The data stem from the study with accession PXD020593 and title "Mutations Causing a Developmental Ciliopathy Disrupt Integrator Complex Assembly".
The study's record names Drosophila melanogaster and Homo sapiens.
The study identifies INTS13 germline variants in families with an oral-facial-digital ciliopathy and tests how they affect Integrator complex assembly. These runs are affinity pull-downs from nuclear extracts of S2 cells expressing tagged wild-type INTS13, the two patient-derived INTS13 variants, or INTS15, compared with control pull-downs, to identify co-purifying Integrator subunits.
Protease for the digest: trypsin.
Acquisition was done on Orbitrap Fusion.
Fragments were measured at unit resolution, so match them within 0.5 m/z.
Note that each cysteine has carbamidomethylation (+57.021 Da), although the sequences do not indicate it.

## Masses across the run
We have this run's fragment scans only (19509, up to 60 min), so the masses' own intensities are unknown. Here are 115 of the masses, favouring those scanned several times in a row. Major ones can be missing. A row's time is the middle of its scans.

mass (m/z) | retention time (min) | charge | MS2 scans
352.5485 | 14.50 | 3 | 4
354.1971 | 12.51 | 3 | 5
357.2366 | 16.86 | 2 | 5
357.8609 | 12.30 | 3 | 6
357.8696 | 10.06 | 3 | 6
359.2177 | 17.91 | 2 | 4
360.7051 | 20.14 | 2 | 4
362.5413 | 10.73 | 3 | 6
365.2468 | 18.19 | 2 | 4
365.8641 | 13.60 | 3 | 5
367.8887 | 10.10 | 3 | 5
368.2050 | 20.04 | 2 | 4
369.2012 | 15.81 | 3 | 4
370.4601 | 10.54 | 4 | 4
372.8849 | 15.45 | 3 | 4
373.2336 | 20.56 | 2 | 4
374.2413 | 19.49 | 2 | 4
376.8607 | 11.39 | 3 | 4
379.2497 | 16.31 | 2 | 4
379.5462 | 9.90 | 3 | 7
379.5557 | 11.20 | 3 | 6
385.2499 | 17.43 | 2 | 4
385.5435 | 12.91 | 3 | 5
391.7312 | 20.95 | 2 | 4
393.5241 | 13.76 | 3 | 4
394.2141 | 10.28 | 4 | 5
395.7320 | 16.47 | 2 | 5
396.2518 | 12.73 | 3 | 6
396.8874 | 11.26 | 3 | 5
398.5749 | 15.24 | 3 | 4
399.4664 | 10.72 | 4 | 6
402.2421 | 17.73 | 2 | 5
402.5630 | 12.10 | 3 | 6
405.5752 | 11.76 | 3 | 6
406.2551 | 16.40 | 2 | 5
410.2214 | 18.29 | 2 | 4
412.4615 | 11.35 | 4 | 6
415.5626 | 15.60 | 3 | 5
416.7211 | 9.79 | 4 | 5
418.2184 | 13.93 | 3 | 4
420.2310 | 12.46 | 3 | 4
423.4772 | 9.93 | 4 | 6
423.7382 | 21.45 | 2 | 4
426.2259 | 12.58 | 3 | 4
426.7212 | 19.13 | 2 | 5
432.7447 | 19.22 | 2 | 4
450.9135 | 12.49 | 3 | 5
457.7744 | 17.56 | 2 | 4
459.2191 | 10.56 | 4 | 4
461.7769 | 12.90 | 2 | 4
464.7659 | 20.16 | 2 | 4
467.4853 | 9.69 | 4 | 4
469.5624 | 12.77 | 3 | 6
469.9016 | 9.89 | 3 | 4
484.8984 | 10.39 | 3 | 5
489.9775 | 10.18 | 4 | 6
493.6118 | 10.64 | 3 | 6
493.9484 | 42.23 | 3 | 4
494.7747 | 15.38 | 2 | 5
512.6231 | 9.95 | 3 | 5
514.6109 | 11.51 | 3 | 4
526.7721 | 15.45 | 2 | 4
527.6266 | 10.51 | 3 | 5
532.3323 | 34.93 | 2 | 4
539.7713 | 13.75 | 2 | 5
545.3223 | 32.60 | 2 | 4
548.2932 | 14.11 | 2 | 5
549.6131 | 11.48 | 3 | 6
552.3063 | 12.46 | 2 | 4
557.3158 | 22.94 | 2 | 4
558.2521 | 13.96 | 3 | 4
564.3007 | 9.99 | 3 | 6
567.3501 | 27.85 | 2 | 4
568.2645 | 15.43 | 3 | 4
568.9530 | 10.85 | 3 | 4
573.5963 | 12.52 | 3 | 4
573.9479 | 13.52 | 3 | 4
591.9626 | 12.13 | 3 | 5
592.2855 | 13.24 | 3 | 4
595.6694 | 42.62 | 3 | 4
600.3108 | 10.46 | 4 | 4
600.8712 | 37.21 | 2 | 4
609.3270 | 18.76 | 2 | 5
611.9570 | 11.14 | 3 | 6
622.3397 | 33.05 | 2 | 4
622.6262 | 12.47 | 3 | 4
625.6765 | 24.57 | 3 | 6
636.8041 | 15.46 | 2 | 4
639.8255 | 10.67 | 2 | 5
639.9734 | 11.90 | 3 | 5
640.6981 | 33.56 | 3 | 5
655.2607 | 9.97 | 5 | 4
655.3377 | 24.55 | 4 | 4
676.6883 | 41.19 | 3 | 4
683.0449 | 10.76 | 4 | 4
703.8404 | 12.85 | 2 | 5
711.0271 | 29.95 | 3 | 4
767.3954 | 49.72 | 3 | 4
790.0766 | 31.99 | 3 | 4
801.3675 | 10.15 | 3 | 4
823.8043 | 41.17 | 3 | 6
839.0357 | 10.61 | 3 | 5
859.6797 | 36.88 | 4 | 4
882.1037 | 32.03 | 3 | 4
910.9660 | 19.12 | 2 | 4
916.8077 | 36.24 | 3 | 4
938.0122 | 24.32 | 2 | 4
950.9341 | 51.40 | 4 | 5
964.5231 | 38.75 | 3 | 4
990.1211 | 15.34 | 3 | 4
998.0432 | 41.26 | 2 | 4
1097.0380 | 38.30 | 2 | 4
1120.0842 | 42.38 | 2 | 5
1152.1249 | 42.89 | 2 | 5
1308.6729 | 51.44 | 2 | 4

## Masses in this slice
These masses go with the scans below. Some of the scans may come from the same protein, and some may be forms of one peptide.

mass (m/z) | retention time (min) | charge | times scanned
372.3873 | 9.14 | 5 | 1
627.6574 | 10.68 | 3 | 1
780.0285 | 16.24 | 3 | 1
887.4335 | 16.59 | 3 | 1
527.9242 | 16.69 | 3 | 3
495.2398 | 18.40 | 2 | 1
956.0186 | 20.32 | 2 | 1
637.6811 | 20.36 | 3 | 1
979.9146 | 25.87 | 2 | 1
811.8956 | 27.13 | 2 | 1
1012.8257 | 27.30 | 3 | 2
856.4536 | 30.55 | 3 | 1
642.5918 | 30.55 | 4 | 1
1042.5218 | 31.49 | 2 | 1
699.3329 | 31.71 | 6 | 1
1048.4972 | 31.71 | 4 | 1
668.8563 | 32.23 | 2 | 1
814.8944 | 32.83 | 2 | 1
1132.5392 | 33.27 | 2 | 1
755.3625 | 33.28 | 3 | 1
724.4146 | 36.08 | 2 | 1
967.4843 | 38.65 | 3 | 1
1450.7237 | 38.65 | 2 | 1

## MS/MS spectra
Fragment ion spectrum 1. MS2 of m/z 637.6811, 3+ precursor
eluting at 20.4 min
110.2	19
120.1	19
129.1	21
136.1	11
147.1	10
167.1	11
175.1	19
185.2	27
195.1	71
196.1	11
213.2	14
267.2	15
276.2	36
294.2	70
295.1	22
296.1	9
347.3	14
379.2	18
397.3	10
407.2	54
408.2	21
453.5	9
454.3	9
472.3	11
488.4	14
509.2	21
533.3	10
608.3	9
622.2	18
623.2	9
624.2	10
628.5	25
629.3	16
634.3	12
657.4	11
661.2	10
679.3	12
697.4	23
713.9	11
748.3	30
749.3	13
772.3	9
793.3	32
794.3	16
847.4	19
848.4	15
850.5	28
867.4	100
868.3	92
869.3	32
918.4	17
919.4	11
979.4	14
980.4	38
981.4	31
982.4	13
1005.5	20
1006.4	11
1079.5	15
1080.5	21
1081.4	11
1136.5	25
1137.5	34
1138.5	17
Ion assignments: 147.1 -> y1, 347.3 -> y3, 533.3 -> y5, 267.2 -> y5++, 634.3 -> y6, 748.3 -> y7, 847.4 -> y8, 918.4 -> y9, 1005.5 -> y10, 509.2 -> b6, 622.2 -> b7, 679.3 -> b8, 793.3 -> b9, 397.3 -> b9++, 661.2 -> b8-H2O, 488.4 -> b11-H2O++, 623.2 -> b7 M+1, 749.3 -> y7 M+1, 794.3 -> b9 M+1, 919.4 -> y9 M+1, 1006.4 -> y10 M+1
Proposed sequence: SAHAAAIGNLSAVNTSVSIK
Conf.: confident, 99%

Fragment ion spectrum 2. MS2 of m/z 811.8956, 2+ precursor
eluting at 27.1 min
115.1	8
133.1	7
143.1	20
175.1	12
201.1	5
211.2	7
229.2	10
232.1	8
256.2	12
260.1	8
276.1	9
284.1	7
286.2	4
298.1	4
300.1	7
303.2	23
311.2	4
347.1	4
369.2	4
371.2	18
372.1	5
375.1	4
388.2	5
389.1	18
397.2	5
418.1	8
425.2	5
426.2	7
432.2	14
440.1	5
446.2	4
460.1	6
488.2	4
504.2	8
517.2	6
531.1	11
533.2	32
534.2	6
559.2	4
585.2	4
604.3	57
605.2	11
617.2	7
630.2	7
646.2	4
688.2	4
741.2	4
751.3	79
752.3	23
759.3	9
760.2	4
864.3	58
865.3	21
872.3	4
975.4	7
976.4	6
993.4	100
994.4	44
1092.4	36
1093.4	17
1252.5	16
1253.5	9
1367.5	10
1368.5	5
Ion assignments: 175.1 -> y1, 303.2 -> y2, 432.2 -> y3, 533.2 -> y4, 604.3 -> y5, 751.3 -> y6, 864.3 -> y7, 993.4 -> y8, 1092.4 -> y9, 1252.5 -> y10, 1367.5 -> y11, 143.1 -> b2, 256.2 -> b3, 371.2 -> b4, 531.1 -> b5, 630.2 -> b6, 759.3 -> b7, 872.3 -> b8, 286.2 -> y2-NH3, 975.4 -> y8-H2O, 488.2 -> y8-H2O++, 741.2 -> b7-H2O, 115.1 -> a2, 372.1 -> b4 M+1, 534.2 -> y4 M+1, 605.2 -> y5 M+1, 752.3 -> y6 M+1, 760.2 -> b7 M+1, 865.3 -> y7 M+1, 994.4 -> y8 M+1, 1093.4 -> y9 M+1, 1253.5 -> y10 M+1, 1368.5 -> y11 M+1
Proposed sequence: AALDCVELFATEQR
Conf.: confident, 99%

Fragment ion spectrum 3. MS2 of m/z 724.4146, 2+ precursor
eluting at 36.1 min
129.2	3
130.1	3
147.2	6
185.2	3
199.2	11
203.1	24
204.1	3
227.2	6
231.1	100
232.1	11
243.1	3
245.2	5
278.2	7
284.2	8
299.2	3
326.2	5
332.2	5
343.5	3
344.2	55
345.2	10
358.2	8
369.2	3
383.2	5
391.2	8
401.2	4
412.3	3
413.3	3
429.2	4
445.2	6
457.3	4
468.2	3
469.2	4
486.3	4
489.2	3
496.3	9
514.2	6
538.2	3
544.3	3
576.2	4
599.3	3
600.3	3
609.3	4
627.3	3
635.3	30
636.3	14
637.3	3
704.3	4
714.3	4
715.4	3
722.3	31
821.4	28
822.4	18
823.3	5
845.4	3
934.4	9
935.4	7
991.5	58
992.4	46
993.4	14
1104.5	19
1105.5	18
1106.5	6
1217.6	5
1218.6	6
Ion assignments: 147.2 -> y1, 278.2 -> y2, 391.2 -> y3, 538.2 -> y4, 635.3 -> y5, 722.3 -> y6, 821.4 -> y7, 934.4 -> y8, 991.5 -> y9, 1104.5 -> y10, 1217.6 -> y11, 231.1 -> b2, 344.2 -> b3, 457.3 -> b4, 514.2 -> b5, 627.3 -> b6, 129.2 -> y1-H2O, 704.3 -> y6-H2O, 326.2 -> b3-H2O, 203.1 -> a2, 429.2 -> a4, 486.3 -> a5, 496.3 -> b5-H2O or y9++, 636.3 -> y5 M+1, 822.4 -> y7 M+1, 992.4 -> y9 M+1
Proposed sequence: TELLGLVSPFLMK
Conf.: confident, 99%

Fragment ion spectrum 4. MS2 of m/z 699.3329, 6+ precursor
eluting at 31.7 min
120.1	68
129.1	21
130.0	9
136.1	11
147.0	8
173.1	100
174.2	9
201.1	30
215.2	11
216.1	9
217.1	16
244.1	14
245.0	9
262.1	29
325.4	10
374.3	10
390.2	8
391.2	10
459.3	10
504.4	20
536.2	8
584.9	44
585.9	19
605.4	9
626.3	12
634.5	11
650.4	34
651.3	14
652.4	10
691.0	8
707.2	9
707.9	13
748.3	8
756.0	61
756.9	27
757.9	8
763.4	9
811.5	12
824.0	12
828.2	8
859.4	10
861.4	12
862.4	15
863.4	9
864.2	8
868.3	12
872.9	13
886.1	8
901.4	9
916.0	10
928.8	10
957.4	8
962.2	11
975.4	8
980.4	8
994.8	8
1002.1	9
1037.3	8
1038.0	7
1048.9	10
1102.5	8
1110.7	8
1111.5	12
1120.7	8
Ion assignments: 147.0 -> y1, 262.1 -> y2, 390.2 -> y3, 650.4 -> y5, 763.4 -> y6, 862.4 -> y7, 975.4 -> y8, 605.4 -> y10++, 756.0 -> y13++, 886.1 -> y15++, 861.4 -> y22+++, 1048.9 -> y26+++, 201.1 -> b2, 1110.7 -> b28+++, 129.1 -> y1-H2O, 244.1 -> y2-H2O, 536.2 -> y4-NH3, 173.1 -> a2, 994.8 -> y25+++ or b25+++, 120.1 -> Imm-F, 136.1 -> Imm-Y, 651.3 -> y5 M+1, 863.4 -> y7 M+1
Proposed sequence: SLFNEIETLYDERHDQEDDAMEPFGPHLVLPYKDK
Conf.: fairly confident, 90%

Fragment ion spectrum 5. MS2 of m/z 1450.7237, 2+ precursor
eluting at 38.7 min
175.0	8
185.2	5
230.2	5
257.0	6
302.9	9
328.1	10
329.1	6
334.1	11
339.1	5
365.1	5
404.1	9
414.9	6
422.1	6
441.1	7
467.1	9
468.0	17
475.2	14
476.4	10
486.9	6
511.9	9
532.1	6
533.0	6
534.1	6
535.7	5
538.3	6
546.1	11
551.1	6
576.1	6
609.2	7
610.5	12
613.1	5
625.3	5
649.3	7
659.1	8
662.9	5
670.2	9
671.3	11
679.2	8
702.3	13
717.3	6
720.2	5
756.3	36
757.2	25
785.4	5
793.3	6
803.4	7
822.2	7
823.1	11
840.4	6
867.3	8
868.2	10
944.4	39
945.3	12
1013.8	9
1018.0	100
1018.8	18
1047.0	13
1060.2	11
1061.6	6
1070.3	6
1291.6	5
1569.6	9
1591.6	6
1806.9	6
Ion assignments: 175.0 -> y1, 302.9 -> y2, 404.1 -> y3, 475.2 -> y4, 546.1 -> y5, 659.1 -> y6, 756.3 -> y7, 944.4 -> y9, 1018.0 -> y21++, 334.1 -> b2, 867.3 -> b7, 1061.6 -> b9, 532.1 -> b4-H2O, 679.2 -> b5-H2O, 793.3 -> b6-NH3, 945.3 -> y9 M+1
Proposed sequence: WFTDFLGPPSGQPAGGLIDGMPLAATQR
Conf.: fairly confident, 90%

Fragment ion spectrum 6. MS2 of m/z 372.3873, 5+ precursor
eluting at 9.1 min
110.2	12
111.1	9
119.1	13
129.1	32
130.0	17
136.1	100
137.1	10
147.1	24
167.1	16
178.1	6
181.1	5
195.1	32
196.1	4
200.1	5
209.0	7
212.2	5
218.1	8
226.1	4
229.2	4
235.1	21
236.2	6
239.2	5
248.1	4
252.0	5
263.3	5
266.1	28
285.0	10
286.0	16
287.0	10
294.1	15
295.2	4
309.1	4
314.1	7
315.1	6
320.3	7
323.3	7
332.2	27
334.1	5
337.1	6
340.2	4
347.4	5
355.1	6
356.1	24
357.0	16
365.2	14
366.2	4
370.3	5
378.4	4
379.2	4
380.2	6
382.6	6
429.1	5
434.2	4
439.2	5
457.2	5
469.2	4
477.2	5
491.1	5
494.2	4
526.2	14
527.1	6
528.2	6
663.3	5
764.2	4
Ion assignments: 147.1 -> y1, 218.1 -> y2, 332.2 -> y3, 167.1 -> y3++, 469.2 -> y4, 526.2 -> y5, 663.3 -> y6, 320.3 -> b3, 457.2 -> b4, 528.2 -> b5, 434.2 -> b8++, 491.1 -> b9++, 129.1 -> y1-H2O, 200.1 -> y2-H2O, 314.1 -> y3-H2O, 235.1 -> a2 or y4++, 136.1 -> Imm-Y, 527.1 -> y5 M+1
Proposed sequence: YVGHAPNQNLTHGHNAK
Conf.: confident, 99%

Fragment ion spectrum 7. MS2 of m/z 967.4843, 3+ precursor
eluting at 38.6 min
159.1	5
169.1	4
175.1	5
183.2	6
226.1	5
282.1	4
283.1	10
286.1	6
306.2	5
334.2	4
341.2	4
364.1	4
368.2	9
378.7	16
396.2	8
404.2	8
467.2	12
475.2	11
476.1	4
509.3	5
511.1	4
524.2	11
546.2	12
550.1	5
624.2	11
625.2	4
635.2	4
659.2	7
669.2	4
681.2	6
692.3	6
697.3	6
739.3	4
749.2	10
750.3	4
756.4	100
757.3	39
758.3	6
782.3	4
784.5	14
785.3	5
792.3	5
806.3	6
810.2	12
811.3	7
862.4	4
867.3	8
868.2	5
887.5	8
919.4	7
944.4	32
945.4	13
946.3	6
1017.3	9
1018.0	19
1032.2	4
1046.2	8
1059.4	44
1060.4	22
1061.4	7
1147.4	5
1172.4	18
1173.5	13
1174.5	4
The same neutral mass as scan 5, at another charge and at about the same time. Shared peaks include scan 5's y1, y3, y4, y5, y6, y7, y9 and y21++.
Ion assignments: 175.1 -> y1, 404.2 -> y3, 475.2 -> y4, 546.2 -> y5, 659.2 -> y6, 756.4 -> y7, 378.7 -> y7++, 887.5 -> y8, 944.4 -> y9, 1059.4 -> y10, 1172.4 -> y11, 784.5 -> y16++, 1018.0 -> y21++, 1046.2 -> y22++, 334.2 -> b2, 550.1 -> b4, 697.3 -> b5, 810.2 -> b6, 867.3 -> b7, 286.1 -> y2-NH3, 739.3 -> y7-NH3, 792.3 -> b6-H2O, 306.2 -> a2, 669.2 -> a5, 782.3 -> a6, 476.1 -> y4 M+1, 757.3 -> y7 M+1, 811.3 -> b6 M+1, 868.2 -> b7 M+1, 945.4 -> y9 M+1, 1060.4 -> y10 M+1, 1173.5 -> y11 M+1
Proposed sequence: WFTDFLGPPSGQPAGGLIDGMPLAATQR
Conf.: confident, 99%

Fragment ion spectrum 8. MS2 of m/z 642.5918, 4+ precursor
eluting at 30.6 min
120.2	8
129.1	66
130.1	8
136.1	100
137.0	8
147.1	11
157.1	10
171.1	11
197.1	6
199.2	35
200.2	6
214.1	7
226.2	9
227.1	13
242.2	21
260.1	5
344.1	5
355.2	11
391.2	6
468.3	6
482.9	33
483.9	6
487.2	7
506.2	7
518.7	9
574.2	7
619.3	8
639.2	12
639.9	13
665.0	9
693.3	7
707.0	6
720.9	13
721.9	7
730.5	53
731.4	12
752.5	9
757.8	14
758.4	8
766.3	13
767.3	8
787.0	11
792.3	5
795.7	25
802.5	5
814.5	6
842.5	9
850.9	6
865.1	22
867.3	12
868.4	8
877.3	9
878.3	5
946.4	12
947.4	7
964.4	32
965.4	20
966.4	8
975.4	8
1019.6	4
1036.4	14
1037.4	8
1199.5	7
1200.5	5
Ion assignments: 147.1 -> y1, 260.1 -> y2, 391.2 -> y3, 506.2 -> y4, 619.3 -> y5, 766.3 -> y6, 867.3 -> y7, 964.4 -> y8, 482.9 -> y8++, 242.2 -> b2, 693.3 -> b6, 639.2 -> b11++, 720.9 -> b12++, 802.5 -> b13++, 850.9 -> b14++, 129.1 -> y1-H2O, 946.4 -> y8-H2O, 214.1 -> a2, 120.2 -> Imm-F, 136.1 -> Imm-Y, 767.3 -> y6 M+1, 868.4 -> y7 M+1, 965.4 -> y8 M+1
Proposed sequence: LKPKPEIQVEDYYPTFLDMLK
Conf.: confident, 99%

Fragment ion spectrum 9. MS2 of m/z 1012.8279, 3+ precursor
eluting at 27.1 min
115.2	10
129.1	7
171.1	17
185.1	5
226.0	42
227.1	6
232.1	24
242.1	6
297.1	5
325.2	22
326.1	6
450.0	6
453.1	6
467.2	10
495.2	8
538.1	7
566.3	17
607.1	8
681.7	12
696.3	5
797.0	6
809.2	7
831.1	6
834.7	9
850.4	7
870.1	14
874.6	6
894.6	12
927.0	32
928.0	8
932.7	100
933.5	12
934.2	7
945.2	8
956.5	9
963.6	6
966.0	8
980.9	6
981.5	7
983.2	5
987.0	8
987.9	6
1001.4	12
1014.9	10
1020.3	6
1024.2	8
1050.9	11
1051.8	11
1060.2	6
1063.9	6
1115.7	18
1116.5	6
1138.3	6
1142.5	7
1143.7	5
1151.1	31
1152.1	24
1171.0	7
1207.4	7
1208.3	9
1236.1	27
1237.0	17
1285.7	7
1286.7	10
Ion assignments: 232.1 -> y2, 681.7 -> y12++, 870.1 -> y15++, 987.0 -> y17++, 1050.9 -> y18++, 1115.7 -> y19++, 1151.1 -> y20++, 1207.4 -> y21++, 1236.1 -> y22++, 1285.7 -> y23++, 932.7 -> y25+++, 956.5 -> y26+++, 171.1 -> b2, 242.1 -> b3, 467.2 -> b5, 566.3 -> b6, 1138.3 -> b21++
Proposed sequence: LGAPQVGLAEQYAFNDRDEISTNISN[Deamidated]GR
Conf.: leaning, 80%
Not ruled out: LGAPQVGLAEQYAFNDRDEISTN[Deamidated]ISNGR [doubtful, 5%]
The site of the modification is ambiguous.

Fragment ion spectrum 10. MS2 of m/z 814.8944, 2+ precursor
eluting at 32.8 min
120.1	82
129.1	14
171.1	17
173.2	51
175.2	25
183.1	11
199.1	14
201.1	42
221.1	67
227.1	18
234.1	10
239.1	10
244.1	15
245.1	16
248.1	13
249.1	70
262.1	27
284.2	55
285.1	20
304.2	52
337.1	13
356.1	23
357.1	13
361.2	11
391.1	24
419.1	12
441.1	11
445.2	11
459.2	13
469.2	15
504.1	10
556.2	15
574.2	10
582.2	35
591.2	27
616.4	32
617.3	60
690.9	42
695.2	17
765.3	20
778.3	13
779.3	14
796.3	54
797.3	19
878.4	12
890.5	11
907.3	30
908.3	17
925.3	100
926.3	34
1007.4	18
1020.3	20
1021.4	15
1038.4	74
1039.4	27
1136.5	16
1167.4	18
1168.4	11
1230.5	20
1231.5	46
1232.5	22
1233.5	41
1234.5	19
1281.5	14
Ion assignments: 175.2 -> y1, 304.2 -> y2, 419.1 -> y3, 582.2 -> y4, 695.2 -> y5, 796.3 -> y6, 925.3 -> y7, 1038.4 -> y8, 1167.4 -> y9, 1281.5 -> y10, 201.1 -> b2, 591.2 -> b5, 778.3 -> y6-H2O, 779.3 -> y6-NH3, 183.1 -> b2-H2O, 445.2 -> b4-NH3, 574.2 -> b5-NH3, 173.2 -> a2, 120.1 -> Imm-F, 797.3 -> y6 M+1, 926.3 -> y7 M+1, 1039.4 -> y8 M+1, 1168.4 -> y9 M+1
Proposed sequence: SLFNEIETLYDER
Conf.: confident, 99%

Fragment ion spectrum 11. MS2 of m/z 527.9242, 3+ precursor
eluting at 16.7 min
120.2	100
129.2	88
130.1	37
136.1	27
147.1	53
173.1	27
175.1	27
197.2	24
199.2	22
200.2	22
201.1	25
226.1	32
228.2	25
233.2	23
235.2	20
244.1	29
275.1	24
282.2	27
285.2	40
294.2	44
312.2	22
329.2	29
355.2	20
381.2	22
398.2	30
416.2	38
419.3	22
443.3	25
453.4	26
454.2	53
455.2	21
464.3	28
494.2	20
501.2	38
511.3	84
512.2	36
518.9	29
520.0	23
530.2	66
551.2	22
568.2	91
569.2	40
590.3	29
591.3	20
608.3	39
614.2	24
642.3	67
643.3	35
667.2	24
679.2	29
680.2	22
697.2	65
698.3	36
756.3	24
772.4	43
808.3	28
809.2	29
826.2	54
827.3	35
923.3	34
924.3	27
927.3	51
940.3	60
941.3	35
Ion assignments: 147.1 -> y1, 294.2 -> y2, 454.2 -> y3, 568.2 -> y4, 697.2 -> y5, 826.2 -> y6, 940.3 -> y7, 329.2 -> b3, 416.2 -> b4, 642.3 -> b6, 756.3 -> b7, 443.3 -> b8++, 551.2 -> y4-NH3, 679.2 -> y5-H2O, 398.2 -> b4-H2O, 511.3 -> b5-H2O, 120.2 -> Imm-F, 455.2 -> y3 M+1, 512.2 -> b5-H2O M+1, 569.2 -> y4 M+1, 643.3 -> b6 M+1, 698.3 -> y5 M+1, 827.3 -> y6 M+1, 941.3 -> y7 M+1
Proposed sequence: KAESILNEENCFK
Conf.: confident, 99%

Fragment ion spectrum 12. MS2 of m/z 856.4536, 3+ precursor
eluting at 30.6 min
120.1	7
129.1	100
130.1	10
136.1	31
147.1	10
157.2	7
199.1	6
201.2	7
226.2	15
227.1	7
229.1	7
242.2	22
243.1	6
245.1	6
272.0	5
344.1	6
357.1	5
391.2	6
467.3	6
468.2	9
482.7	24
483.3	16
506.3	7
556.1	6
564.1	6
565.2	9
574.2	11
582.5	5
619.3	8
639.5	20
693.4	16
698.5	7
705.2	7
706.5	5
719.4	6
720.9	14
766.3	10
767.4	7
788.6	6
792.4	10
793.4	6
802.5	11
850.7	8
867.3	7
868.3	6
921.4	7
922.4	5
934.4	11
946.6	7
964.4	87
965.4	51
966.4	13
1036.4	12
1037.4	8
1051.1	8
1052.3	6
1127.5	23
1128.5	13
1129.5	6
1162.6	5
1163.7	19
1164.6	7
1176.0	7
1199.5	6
Same neutral mass as scan 8, in a different charge state and at about the same time. The peaks in common include scan 8's y1, y3, y4, y5, y6, y7, y8 and y8++.
Ion assignments: 147.1 -> y1, 391.2 -> y3, 506.3 -> y4, 619.3 -> y5, 766.3 -> y6, 867.3 -> y7, 964.4 -> y8, 482.7 -> y8++, 1127.5 -> y9, 1051.1 -> y17++, 1163.7 -> y19++, 242.2 -> b2, 467.3 -> b4, 693.4 -> b6, 934.4 -> b8, 468.2 -> b8++, 1162.6 -> b10, 639.5 -> b11++, 720.9 -> b12++, 802.5 -> b13++, 129.1 -> y1-H2O, 120.1 -> Imm-F, 136.1 -> Imm-Y, 965.4 -> y8 M+1, 1128.5 -> y9 M+1
Proposed sequence: LKPKPEIQVEDYYPTFLDMLK
Conf.: confident, 99%

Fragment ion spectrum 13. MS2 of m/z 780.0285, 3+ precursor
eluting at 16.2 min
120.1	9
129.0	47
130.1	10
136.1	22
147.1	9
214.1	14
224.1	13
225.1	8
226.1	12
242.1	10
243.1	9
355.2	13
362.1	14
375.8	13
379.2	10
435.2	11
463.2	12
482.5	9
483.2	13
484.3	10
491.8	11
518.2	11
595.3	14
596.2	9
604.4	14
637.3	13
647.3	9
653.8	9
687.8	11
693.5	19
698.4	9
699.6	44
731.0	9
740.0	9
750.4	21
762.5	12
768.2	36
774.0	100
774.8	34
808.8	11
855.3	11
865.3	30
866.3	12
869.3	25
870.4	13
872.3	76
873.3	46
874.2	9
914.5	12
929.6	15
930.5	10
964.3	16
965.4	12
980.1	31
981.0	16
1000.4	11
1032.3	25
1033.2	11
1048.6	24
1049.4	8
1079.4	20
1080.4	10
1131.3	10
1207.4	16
Ion assignments: 463.2 -> y3, 637.3 -> y5, 750.4 -> y6, 865.3 -> y7, 964.3 -> y8, 1079.4 -> y9, 1207.4 -> y10, 604.4 -> y10++, 653.8 -> y11++, 914.5 -> y16++, 869.3 -> b9, 435.2 -> b9++, 1032.3 -> b10, 1131.3 -> b11, 687.8 -> b13++, 774.0 -> p-H2O+++, 866.3 -> y7 M+1, 870.4 -> b9 M+1, 965.4 -> y8 M+1, 1033.2 -> b10 M+1, 1080.4 -> y9 M+1
Proposed sequence: GTSHQSAAEYVQDVDLSSCKR
Conf.: confident, 99%

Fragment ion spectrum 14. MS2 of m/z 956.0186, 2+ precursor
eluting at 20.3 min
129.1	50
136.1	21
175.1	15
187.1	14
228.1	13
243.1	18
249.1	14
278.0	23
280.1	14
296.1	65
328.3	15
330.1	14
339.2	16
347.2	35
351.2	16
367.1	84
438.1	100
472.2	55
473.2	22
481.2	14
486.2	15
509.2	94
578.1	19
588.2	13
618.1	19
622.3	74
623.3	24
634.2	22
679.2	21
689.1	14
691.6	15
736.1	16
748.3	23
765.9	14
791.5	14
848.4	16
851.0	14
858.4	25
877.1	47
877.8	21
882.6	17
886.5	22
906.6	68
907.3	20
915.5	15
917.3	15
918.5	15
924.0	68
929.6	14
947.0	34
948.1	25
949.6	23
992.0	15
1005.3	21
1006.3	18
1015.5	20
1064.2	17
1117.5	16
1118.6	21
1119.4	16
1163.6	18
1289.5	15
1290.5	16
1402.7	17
The same neutral mass as scan 1, at another charge and at about the same time. Shared peaks include that scan's b6, b7, b8, y3, y6, y7 and y10.
Ion assignments: 347.2 -> y3, 634.2 -> y6, 748.3 -> y7, 1005.3 -> y10, 1118.6 -> y11, 1289.5 -> y13, 1402.7 -> y14, 877.1 -> y18++, 296.1 -> b3, 367.1 -> b4, 438.1 -> b5, 509.2 -> b6, 622.3 -> b7, 679.2 -> b8, 906.6 -> b10, 1163.6 -> b13, 129.1 -> y1-H2O, 243.1 -> y2-NH3, 330.1 -> y3-NH3, 278.0 -> b3-H2O, 339.2 -> a4, 481.2 -> a6, 947.0 -> p-H2O++, 623.3 -> b7 M+1, 1119.4 -> y11 M+1
Proposed sequence: SAHAAAIGNLSAVNTSVSIK
Conf.: confident, 99%

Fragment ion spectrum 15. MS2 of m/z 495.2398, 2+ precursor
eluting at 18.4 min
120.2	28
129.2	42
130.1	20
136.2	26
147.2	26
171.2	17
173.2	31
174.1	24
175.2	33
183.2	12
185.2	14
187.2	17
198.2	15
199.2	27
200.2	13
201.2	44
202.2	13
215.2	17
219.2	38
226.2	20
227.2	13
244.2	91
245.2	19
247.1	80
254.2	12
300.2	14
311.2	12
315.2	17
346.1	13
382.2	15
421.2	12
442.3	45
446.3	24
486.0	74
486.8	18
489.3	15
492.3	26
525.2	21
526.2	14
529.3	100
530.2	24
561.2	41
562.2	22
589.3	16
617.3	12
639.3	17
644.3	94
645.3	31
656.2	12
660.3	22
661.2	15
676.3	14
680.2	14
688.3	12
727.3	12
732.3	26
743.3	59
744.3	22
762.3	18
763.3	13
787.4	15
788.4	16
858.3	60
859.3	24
Ion assignments: 175.2 -> y1, 442.3 -> y4, 529.3 -> y5, 644.3 -> y6, 743.3 -> y7, 858.3 -> y8, 247.1 -> b2, 346.1 -> b3, 219.2 -> a2, 486.0 -> p-H2O++, 530.2 -> y5 M+1, 744.3 -> y7 M+1, 859.3 -> y8 M+1
Proposed sequence: MDVDSPLGR
Conf.: confident, 99%

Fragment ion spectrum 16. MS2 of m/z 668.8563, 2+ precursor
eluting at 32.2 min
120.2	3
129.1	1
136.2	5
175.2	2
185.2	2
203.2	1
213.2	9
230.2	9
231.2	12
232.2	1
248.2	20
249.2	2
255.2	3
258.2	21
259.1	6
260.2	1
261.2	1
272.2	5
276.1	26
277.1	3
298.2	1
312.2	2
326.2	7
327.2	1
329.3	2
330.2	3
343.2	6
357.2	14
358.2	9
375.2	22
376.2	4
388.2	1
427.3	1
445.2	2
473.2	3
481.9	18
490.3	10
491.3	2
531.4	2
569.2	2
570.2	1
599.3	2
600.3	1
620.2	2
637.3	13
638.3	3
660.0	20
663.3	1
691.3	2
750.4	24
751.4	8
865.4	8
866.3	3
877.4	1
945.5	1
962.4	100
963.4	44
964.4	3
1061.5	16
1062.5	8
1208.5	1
Ion assignments: 272.2 -> y2, 343.2 -> y3, 490.3 -> y4, 637.3 -> y5, 750.4 -> y6, 865.4 -> y7, 962.4 -> y8, 481.9 -> y8++, 1061.5 -> y9, 276.1 -> b2, 375.2 -> b3, 255.2 -> y2-NH3, 326.2 -> y3-NH3, 258.2 -> b2-H2O, 357.2 -> b3-H2O, 569.2 -> b5-H2O, 248.2 -> a2, 660.0 -> p-H2O++, 120.2 -> Imm-F, 376.2 -> b3 M+1, 491.3 -> y4 M+1, 638.3 -> y5 M+1, 751.4 -> y6 M+1, 866.3 -> y7 M+1, 963.4 -> y8 M+1, 1062.5 -> y9 M+1
Proposed sequence: QFVPDLFFAPR
Conf.: confident, 99%

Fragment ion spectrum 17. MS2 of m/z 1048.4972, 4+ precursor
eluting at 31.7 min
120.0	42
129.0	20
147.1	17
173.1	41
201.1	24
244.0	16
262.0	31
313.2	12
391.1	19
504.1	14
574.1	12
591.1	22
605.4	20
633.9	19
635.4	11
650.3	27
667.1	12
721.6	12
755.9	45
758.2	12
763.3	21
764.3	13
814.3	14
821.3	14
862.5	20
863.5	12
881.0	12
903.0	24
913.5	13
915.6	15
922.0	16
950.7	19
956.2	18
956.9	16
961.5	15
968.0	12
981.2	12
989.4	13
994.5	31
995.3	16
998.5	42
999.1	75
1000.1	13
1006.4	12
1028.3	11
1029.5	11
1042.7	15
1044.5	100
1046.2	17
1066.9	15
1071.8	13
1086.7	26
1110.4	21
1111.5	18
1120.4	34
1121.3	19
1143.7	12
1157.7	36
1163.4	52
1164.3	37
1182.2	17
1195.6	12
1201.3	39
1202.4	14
The same neutral mass as scan 4, at another charge and at about the same time. The peaks in common include that scan's b2, y1, y2, y5, y6, y7, y10++ and y13++.
Ion assignments: 147.1 -> y1, 262.0 -> y2, 650.3 -> y5, 763.3 -> y6, 862.5 -> y7, 605.4 -> y10++, 633.9 -> y11++, 755.9 -> y13++, 994.5 -> y25+++, 1086.7 -> y27+++, 1120.4 -> y28+++, 1163.4 -> y29+++, 201.1 -> b2, 591.1 -> b5, 1143.7 -> b29+++, 129.0 -> y1-H2O, 244.0 -> y2-H2O, 173.1 -> a2, 120.0 -> Imm-F, 764.3 -> y6 M+1, 863.5 -> y7 M+1
Proposed sequence: SLFNEIETLYDERHDQEDDAMEPFGPHLVLPYKDK
Conf.: fairly confident, 90%

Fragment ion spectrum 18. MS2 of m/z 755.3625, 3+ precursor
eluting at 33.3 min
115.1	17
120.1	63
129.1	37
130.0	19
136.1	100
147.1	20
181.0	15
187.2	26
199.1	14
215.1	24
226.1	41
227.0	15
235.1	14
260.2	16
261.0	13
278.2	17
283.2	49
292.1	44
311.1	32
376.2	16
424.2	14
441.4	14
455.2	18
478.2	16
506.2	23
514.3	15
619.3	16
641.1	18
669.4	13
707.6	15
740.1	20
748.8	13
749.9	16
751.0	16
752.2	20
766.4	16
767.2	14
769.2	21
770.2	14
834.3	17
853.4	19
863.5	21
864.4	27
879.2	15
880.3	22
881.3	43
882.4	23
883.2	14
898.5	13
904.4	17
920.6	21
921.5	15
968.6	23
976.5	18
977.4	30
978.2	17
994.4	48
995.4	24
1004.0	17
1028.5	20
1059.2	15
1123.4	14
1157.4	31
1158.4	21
Ion assignments: 147.1 -> y1, 278.2 -> y2, 506.2 -> y4, 619.3 -> y5, 766.4 -> y6, 1157.4 -> y9, 748.8 -> y12++, 292.1 -> b2, 455.2 -> b3, 641.1 -> b5, 769.2 -> b6, 749.9 -> b12++, 752.2 -> b6-NH3, 880.3 -> y7 or b14++, 977.4 -> y8-NH3 or b8-NH3, 994.4 -> y8 or b8, 120.1 -> Imm-F, 136.1 -> Imm-Y, 1158.4 -> y9 M+1
Proposed sequence: YQYADQPQIYNNFLDIMK
Conf.: confident, 99%

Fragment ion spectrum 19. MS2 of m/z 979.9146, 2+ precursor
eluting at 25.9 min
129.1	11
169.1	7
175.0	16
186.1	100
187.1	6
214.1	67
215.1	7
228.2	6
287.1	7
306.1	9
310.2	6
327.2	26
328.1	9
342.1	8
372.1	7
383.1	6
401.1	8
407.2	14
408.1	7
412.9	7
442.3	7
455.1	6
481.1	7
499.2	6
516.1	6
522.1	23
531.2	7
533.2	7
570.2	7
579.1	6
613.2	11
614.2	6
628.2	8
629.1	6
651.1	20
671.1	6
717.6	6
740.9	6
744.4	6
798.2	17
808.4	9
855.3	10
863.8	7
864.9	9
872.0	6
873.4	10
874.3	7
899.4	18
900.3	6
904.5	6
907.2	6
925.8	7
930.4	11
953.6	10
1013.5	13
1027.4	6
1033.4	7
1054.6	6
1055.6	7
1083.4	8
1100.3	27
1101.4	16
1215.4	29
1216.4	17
Ion assignments: 175.0 -> y1, 306.1 -> y2, 407.2 -> y3, 522.1 -> y4, 651.1 -> y5, 798.2 -> y6, 899.4 -> y7, 1013.5 -> y8, 1100.3 -> y9, 1215.4 -> y10, 873.4 -> y15++, 214.1 -> b2, 327.2 -> b3, 442.3 -> b4, 499.2 -> b5, 613.2 -> b6, 744.4 -> b7, 1083.4 -> y9-NH3, 310.2 -> b3-NH3, 481.1 -> b5-H2O, 186.1 -> a2, 900.3 -> y7 M+1, 1101.4 -> y9 M+1, 1216.4 -> y10 M+1
Proposed sequence: NVLDGNMDSNTFEDTMR
Conf.: confident, 99%

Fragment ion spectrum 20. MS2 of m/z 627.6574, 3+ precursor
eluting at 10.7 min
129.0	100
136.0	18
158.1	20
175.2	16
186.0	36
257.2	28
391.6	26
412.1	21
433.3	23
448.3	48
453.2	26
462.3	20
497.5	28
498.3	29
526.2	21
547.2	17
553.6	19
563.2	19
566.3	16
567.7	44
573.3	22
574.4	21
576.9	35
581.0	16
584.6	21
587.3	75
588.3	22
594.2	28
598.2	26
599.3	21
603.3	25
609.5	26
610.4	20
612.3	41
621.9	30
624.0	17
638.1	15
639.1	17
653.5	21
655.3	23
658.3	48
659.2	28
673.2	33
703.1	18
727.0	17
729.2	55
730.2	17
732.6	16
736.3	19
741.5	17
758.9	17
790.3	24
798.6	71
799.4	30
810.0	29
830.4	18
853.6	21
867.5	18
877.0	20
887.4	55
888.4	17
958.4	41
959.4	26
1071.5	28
Ion assignments: 175.2 -> y1, 587.3 -> y6, 658.3 -> y7, 729.2 -> y8, 830.4 -> y9, 887.4 -> y10, 958.4 -> y11, 1071.5 -> y12, 798.6 -> y17++, 877.0 -> y19++, 129.0 -> b2, 186.0 -> b3, 673.2 -> b8, 462.3 -> b10++, 526.2 -> b12++, 576.9 -> b13++, 612.3 -> b14++, 655.3 -> b8-H2O, 453.2 -> b10-H2O++, 567.7 -> b13-H2O++, 158.1 -> a3 or y1-NH3, 621.9 -> p-H2O+++, 588.3 -> y6 M+1, 730.2 -> y8 M+1, 888.4 -> y10 M+1, 959.4 -> y11 M+1
Proposed sequence: GAGVGGHHHLAGTAAGANIGR
Conf.: confident, 99%

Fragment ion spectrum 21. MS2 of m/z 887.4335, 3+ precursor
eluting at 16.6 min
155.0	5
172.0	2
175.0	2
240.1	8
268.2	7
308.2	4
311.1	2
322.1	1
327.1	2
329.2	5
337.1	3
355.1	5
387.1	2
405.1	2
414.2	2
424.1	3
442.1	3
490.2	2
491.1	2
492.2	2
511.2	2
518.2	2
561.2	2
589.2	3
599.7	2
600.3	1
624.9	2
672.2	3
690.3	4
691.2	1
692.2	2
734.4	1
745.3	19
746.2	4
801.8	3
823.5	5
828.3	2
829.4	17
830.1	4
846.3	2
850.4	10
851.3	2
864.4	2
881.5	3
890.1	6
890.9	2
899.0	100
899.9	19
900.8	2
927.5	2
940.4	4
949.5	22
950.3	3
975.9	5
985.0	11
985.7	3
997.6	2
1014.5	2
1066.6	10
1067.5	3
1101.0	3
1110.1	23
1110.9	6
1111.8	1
Ion assignments: 829.4 -> y8, 624.9 -> y12++, 801.8 -> y16++, 850.4 -> y17++, 899.0 -> y18++, 949.5 -> y19++, 1066.6 -> y21++, 1110.1 -> y22++, 442.1 -> b5, 1101.0 -> y22-H2O++, 745.3 -> y15++ or b8-H2O, 985.0 -> y20++ or b20++
Proposed sequence: SSPGISYATPPLPSGPHGQHNSGSATR
Conf.: confident, 99%

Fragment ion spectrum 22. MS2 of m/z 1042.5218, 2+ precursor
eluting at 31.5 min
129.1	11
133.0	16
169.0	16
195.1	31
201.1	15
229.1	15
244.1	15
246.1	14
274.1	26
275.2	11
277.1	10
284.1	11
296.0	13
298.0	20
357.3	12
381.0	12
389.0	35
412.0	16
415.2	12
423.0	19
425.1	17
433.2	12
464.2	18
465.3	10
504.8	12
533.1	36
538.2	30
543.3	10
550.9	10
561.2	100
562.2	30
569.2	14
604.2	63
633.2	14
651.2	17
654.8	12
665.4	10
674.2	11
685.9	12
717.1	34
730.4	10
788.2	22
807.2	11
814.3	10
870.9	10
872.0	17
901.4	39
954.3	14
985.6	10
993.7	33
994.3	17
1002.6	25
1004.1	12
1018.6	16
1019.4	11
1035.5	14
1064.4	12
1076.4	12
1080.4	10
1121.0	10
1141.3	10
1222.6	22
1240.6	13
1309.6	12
Ion assignments: 464.2 -> y4, 561.2 -> y5, 674.2 -> y6, 717.1 -> y12++, 195.1 -> b2, 296.0 -> b3, 425.1 -> b4, 538.2 -> b5, 651.2 -> b6, 814.3 -> b7, 129.1 -> y1-H2O, 543.3 -> y5-H2O, 633.2 -> b6-H2O, 562.2 -> y5 M+1
Proposed sequence: GHTELIYGFNMFLPPGYK
Conf.: confident, 99%

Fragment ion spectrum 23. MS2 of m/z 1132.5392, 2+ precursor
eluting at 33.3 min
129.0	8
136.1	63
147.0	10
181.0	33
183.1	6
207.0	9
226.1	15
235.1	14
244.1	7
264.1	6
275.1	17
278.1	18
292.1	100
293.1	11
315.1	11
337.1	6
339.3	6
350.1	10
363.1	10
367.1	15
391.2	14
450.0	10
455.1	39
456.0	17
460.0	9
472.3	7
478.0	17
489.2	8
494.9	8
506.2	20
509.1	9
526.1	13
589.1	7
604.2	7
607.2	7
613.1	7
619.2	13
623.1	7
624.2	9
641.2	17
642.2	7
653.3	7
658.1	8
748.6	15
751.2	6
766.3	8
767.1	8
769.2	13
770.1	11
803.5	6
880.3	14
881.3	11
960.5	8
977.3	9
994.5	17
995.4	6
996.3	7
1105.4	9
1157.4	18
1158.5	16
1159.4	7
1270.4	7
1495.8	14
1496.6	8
Same neutral mass as scan 18, at another charge and at about the same time. Recurring here: that scan's b6, y1, y2, y4, y5, y6, y9 and y12++.
Ion assignments: 147.0 -> y1, 278.1 -> y2, 391.2 -> y3, 506.2 -> y4, 619.2 -> y5, 766.3 -> y6, 880.3 -> y7, 994.5 -> y8, 1157.4 -> y9, 1495.8 -> y12, 748.6 -> y12++, 292.1 -> b2, 455.1 -> b3, 526.1 -> b4, 641.2 -> b5, 769.2 -> b6, 1270.4 -> b10, 129.0 -> y1-H2O, 489.2 -> y4-NH3, 803.5 -> y13-H2O++, 275.1 -> b2-NH3, 509.1 -> b4-NH3, 623.1 -> b5-H2O, 624.2 -> b5-NH3, 751.2 -> b6-H2O, 977.3 -> b8-NH3, 264.1 -> a2, 613.1 -> a5, 642.2 -> b5 M+1, 995.4 -> y8 M+1, 1158.5 -> y9 M+1, 1496.6 -> y12 M+1
Proposed sequence: YQYADQPQIYNNFLDIMK
Conf.: confident, 99%

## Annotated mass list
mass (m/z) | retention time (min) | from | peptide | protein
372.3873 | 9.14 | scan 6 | YVGHAPNQNLTHGHNAK | Sin3A
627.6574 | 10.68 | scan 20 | GAGVGGHHHLAGTAAGANIGR | Sin3A
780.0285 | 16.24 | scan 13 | GTSHQSAAEYVQDVDLSSCKR | Sin3A
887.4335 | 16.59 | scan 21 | SSPGISYATPPLPSGPHGQHNSGSATR | Sin3A
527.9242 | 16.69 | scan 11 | KAESILNEENCFK | Sin3A
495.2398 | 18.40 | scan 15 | MDVDSPLGR | Sin3A
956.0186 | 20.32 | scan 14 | SAHAAAIGNLSAVNTSVSIK | Sin3A
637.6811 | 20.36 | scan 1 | SAHAAAIGNLSAVNTSVSIK | Sin3A
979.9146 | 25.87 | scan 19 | NVLDGNMDSNTFEDTMR | Sin3A
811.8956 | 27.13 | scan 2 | AALDCVELFATEQR | Sin3A
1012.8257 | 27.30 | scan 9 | LGAPQVGLAEQYAFNDRDEISTNISN[Deamidated]GR (site uncertain) | Sin3A
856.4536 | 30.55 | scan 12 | LKPKPEIQVEDYYPTFLDMLK | Sin3A
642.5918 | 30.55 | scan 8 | LKPKPEIQVEDYYPTFLDMLK | Sin3A
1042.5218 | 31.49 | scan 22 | GHTELIYGFNMFLPPGYK | Sin3A
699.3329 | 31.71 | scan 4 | SLFNEIETLYDERHDQEDDAMEPFGPHLVLPYKDK | Sin3A
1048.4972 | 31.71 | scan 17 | SLFNEIETLYDERHDQEDDAMEPFGPHLVLPYKDK | Sin3A
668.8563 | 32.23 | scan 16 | QFVPDLFFAPR | Sin3A
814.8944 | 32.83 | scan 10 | SLFNEIETLYDER | Sin3A
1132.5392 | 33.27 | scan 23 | YQYADQPQIYNNFLDIMK | Sin3A
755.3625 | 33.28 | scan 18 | YQYADQPQIYNNFLDIMK | Sin3A
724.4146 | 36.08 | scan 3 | TELLGLVSPFLMK | Sin3A
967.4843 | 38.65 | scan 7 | WFTDFLGPPSGQPAGGLIDGMPLAATQR | Sin3A
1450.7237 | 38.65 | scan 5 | WFTDFLGPPSGQPAGGLIDGMPLAATQR | Sin3A

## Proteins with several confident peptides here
- Scans 1, 2, 3, 4, 5, 6, 7, 8, 9, 10, 11, 12, 13, 14, 15, 16, 17, 18, 19, 20, 21, 22 and 23: 18 peptides of Paired amphipathic helix protein Sin3a (Sin3A, A0A0B4K765, Drosophila melanogaster). These scans cover residues 284-301, 323-340, 708-727, 769-789, 813-829, 854-880, 956-968, 975-1002, 1015-1035, 1235-1269, 1303-1313, 1335-1343, 1553-1590, 1622-1635, 1659-1671 and 1844-1871 of its 2066 residues.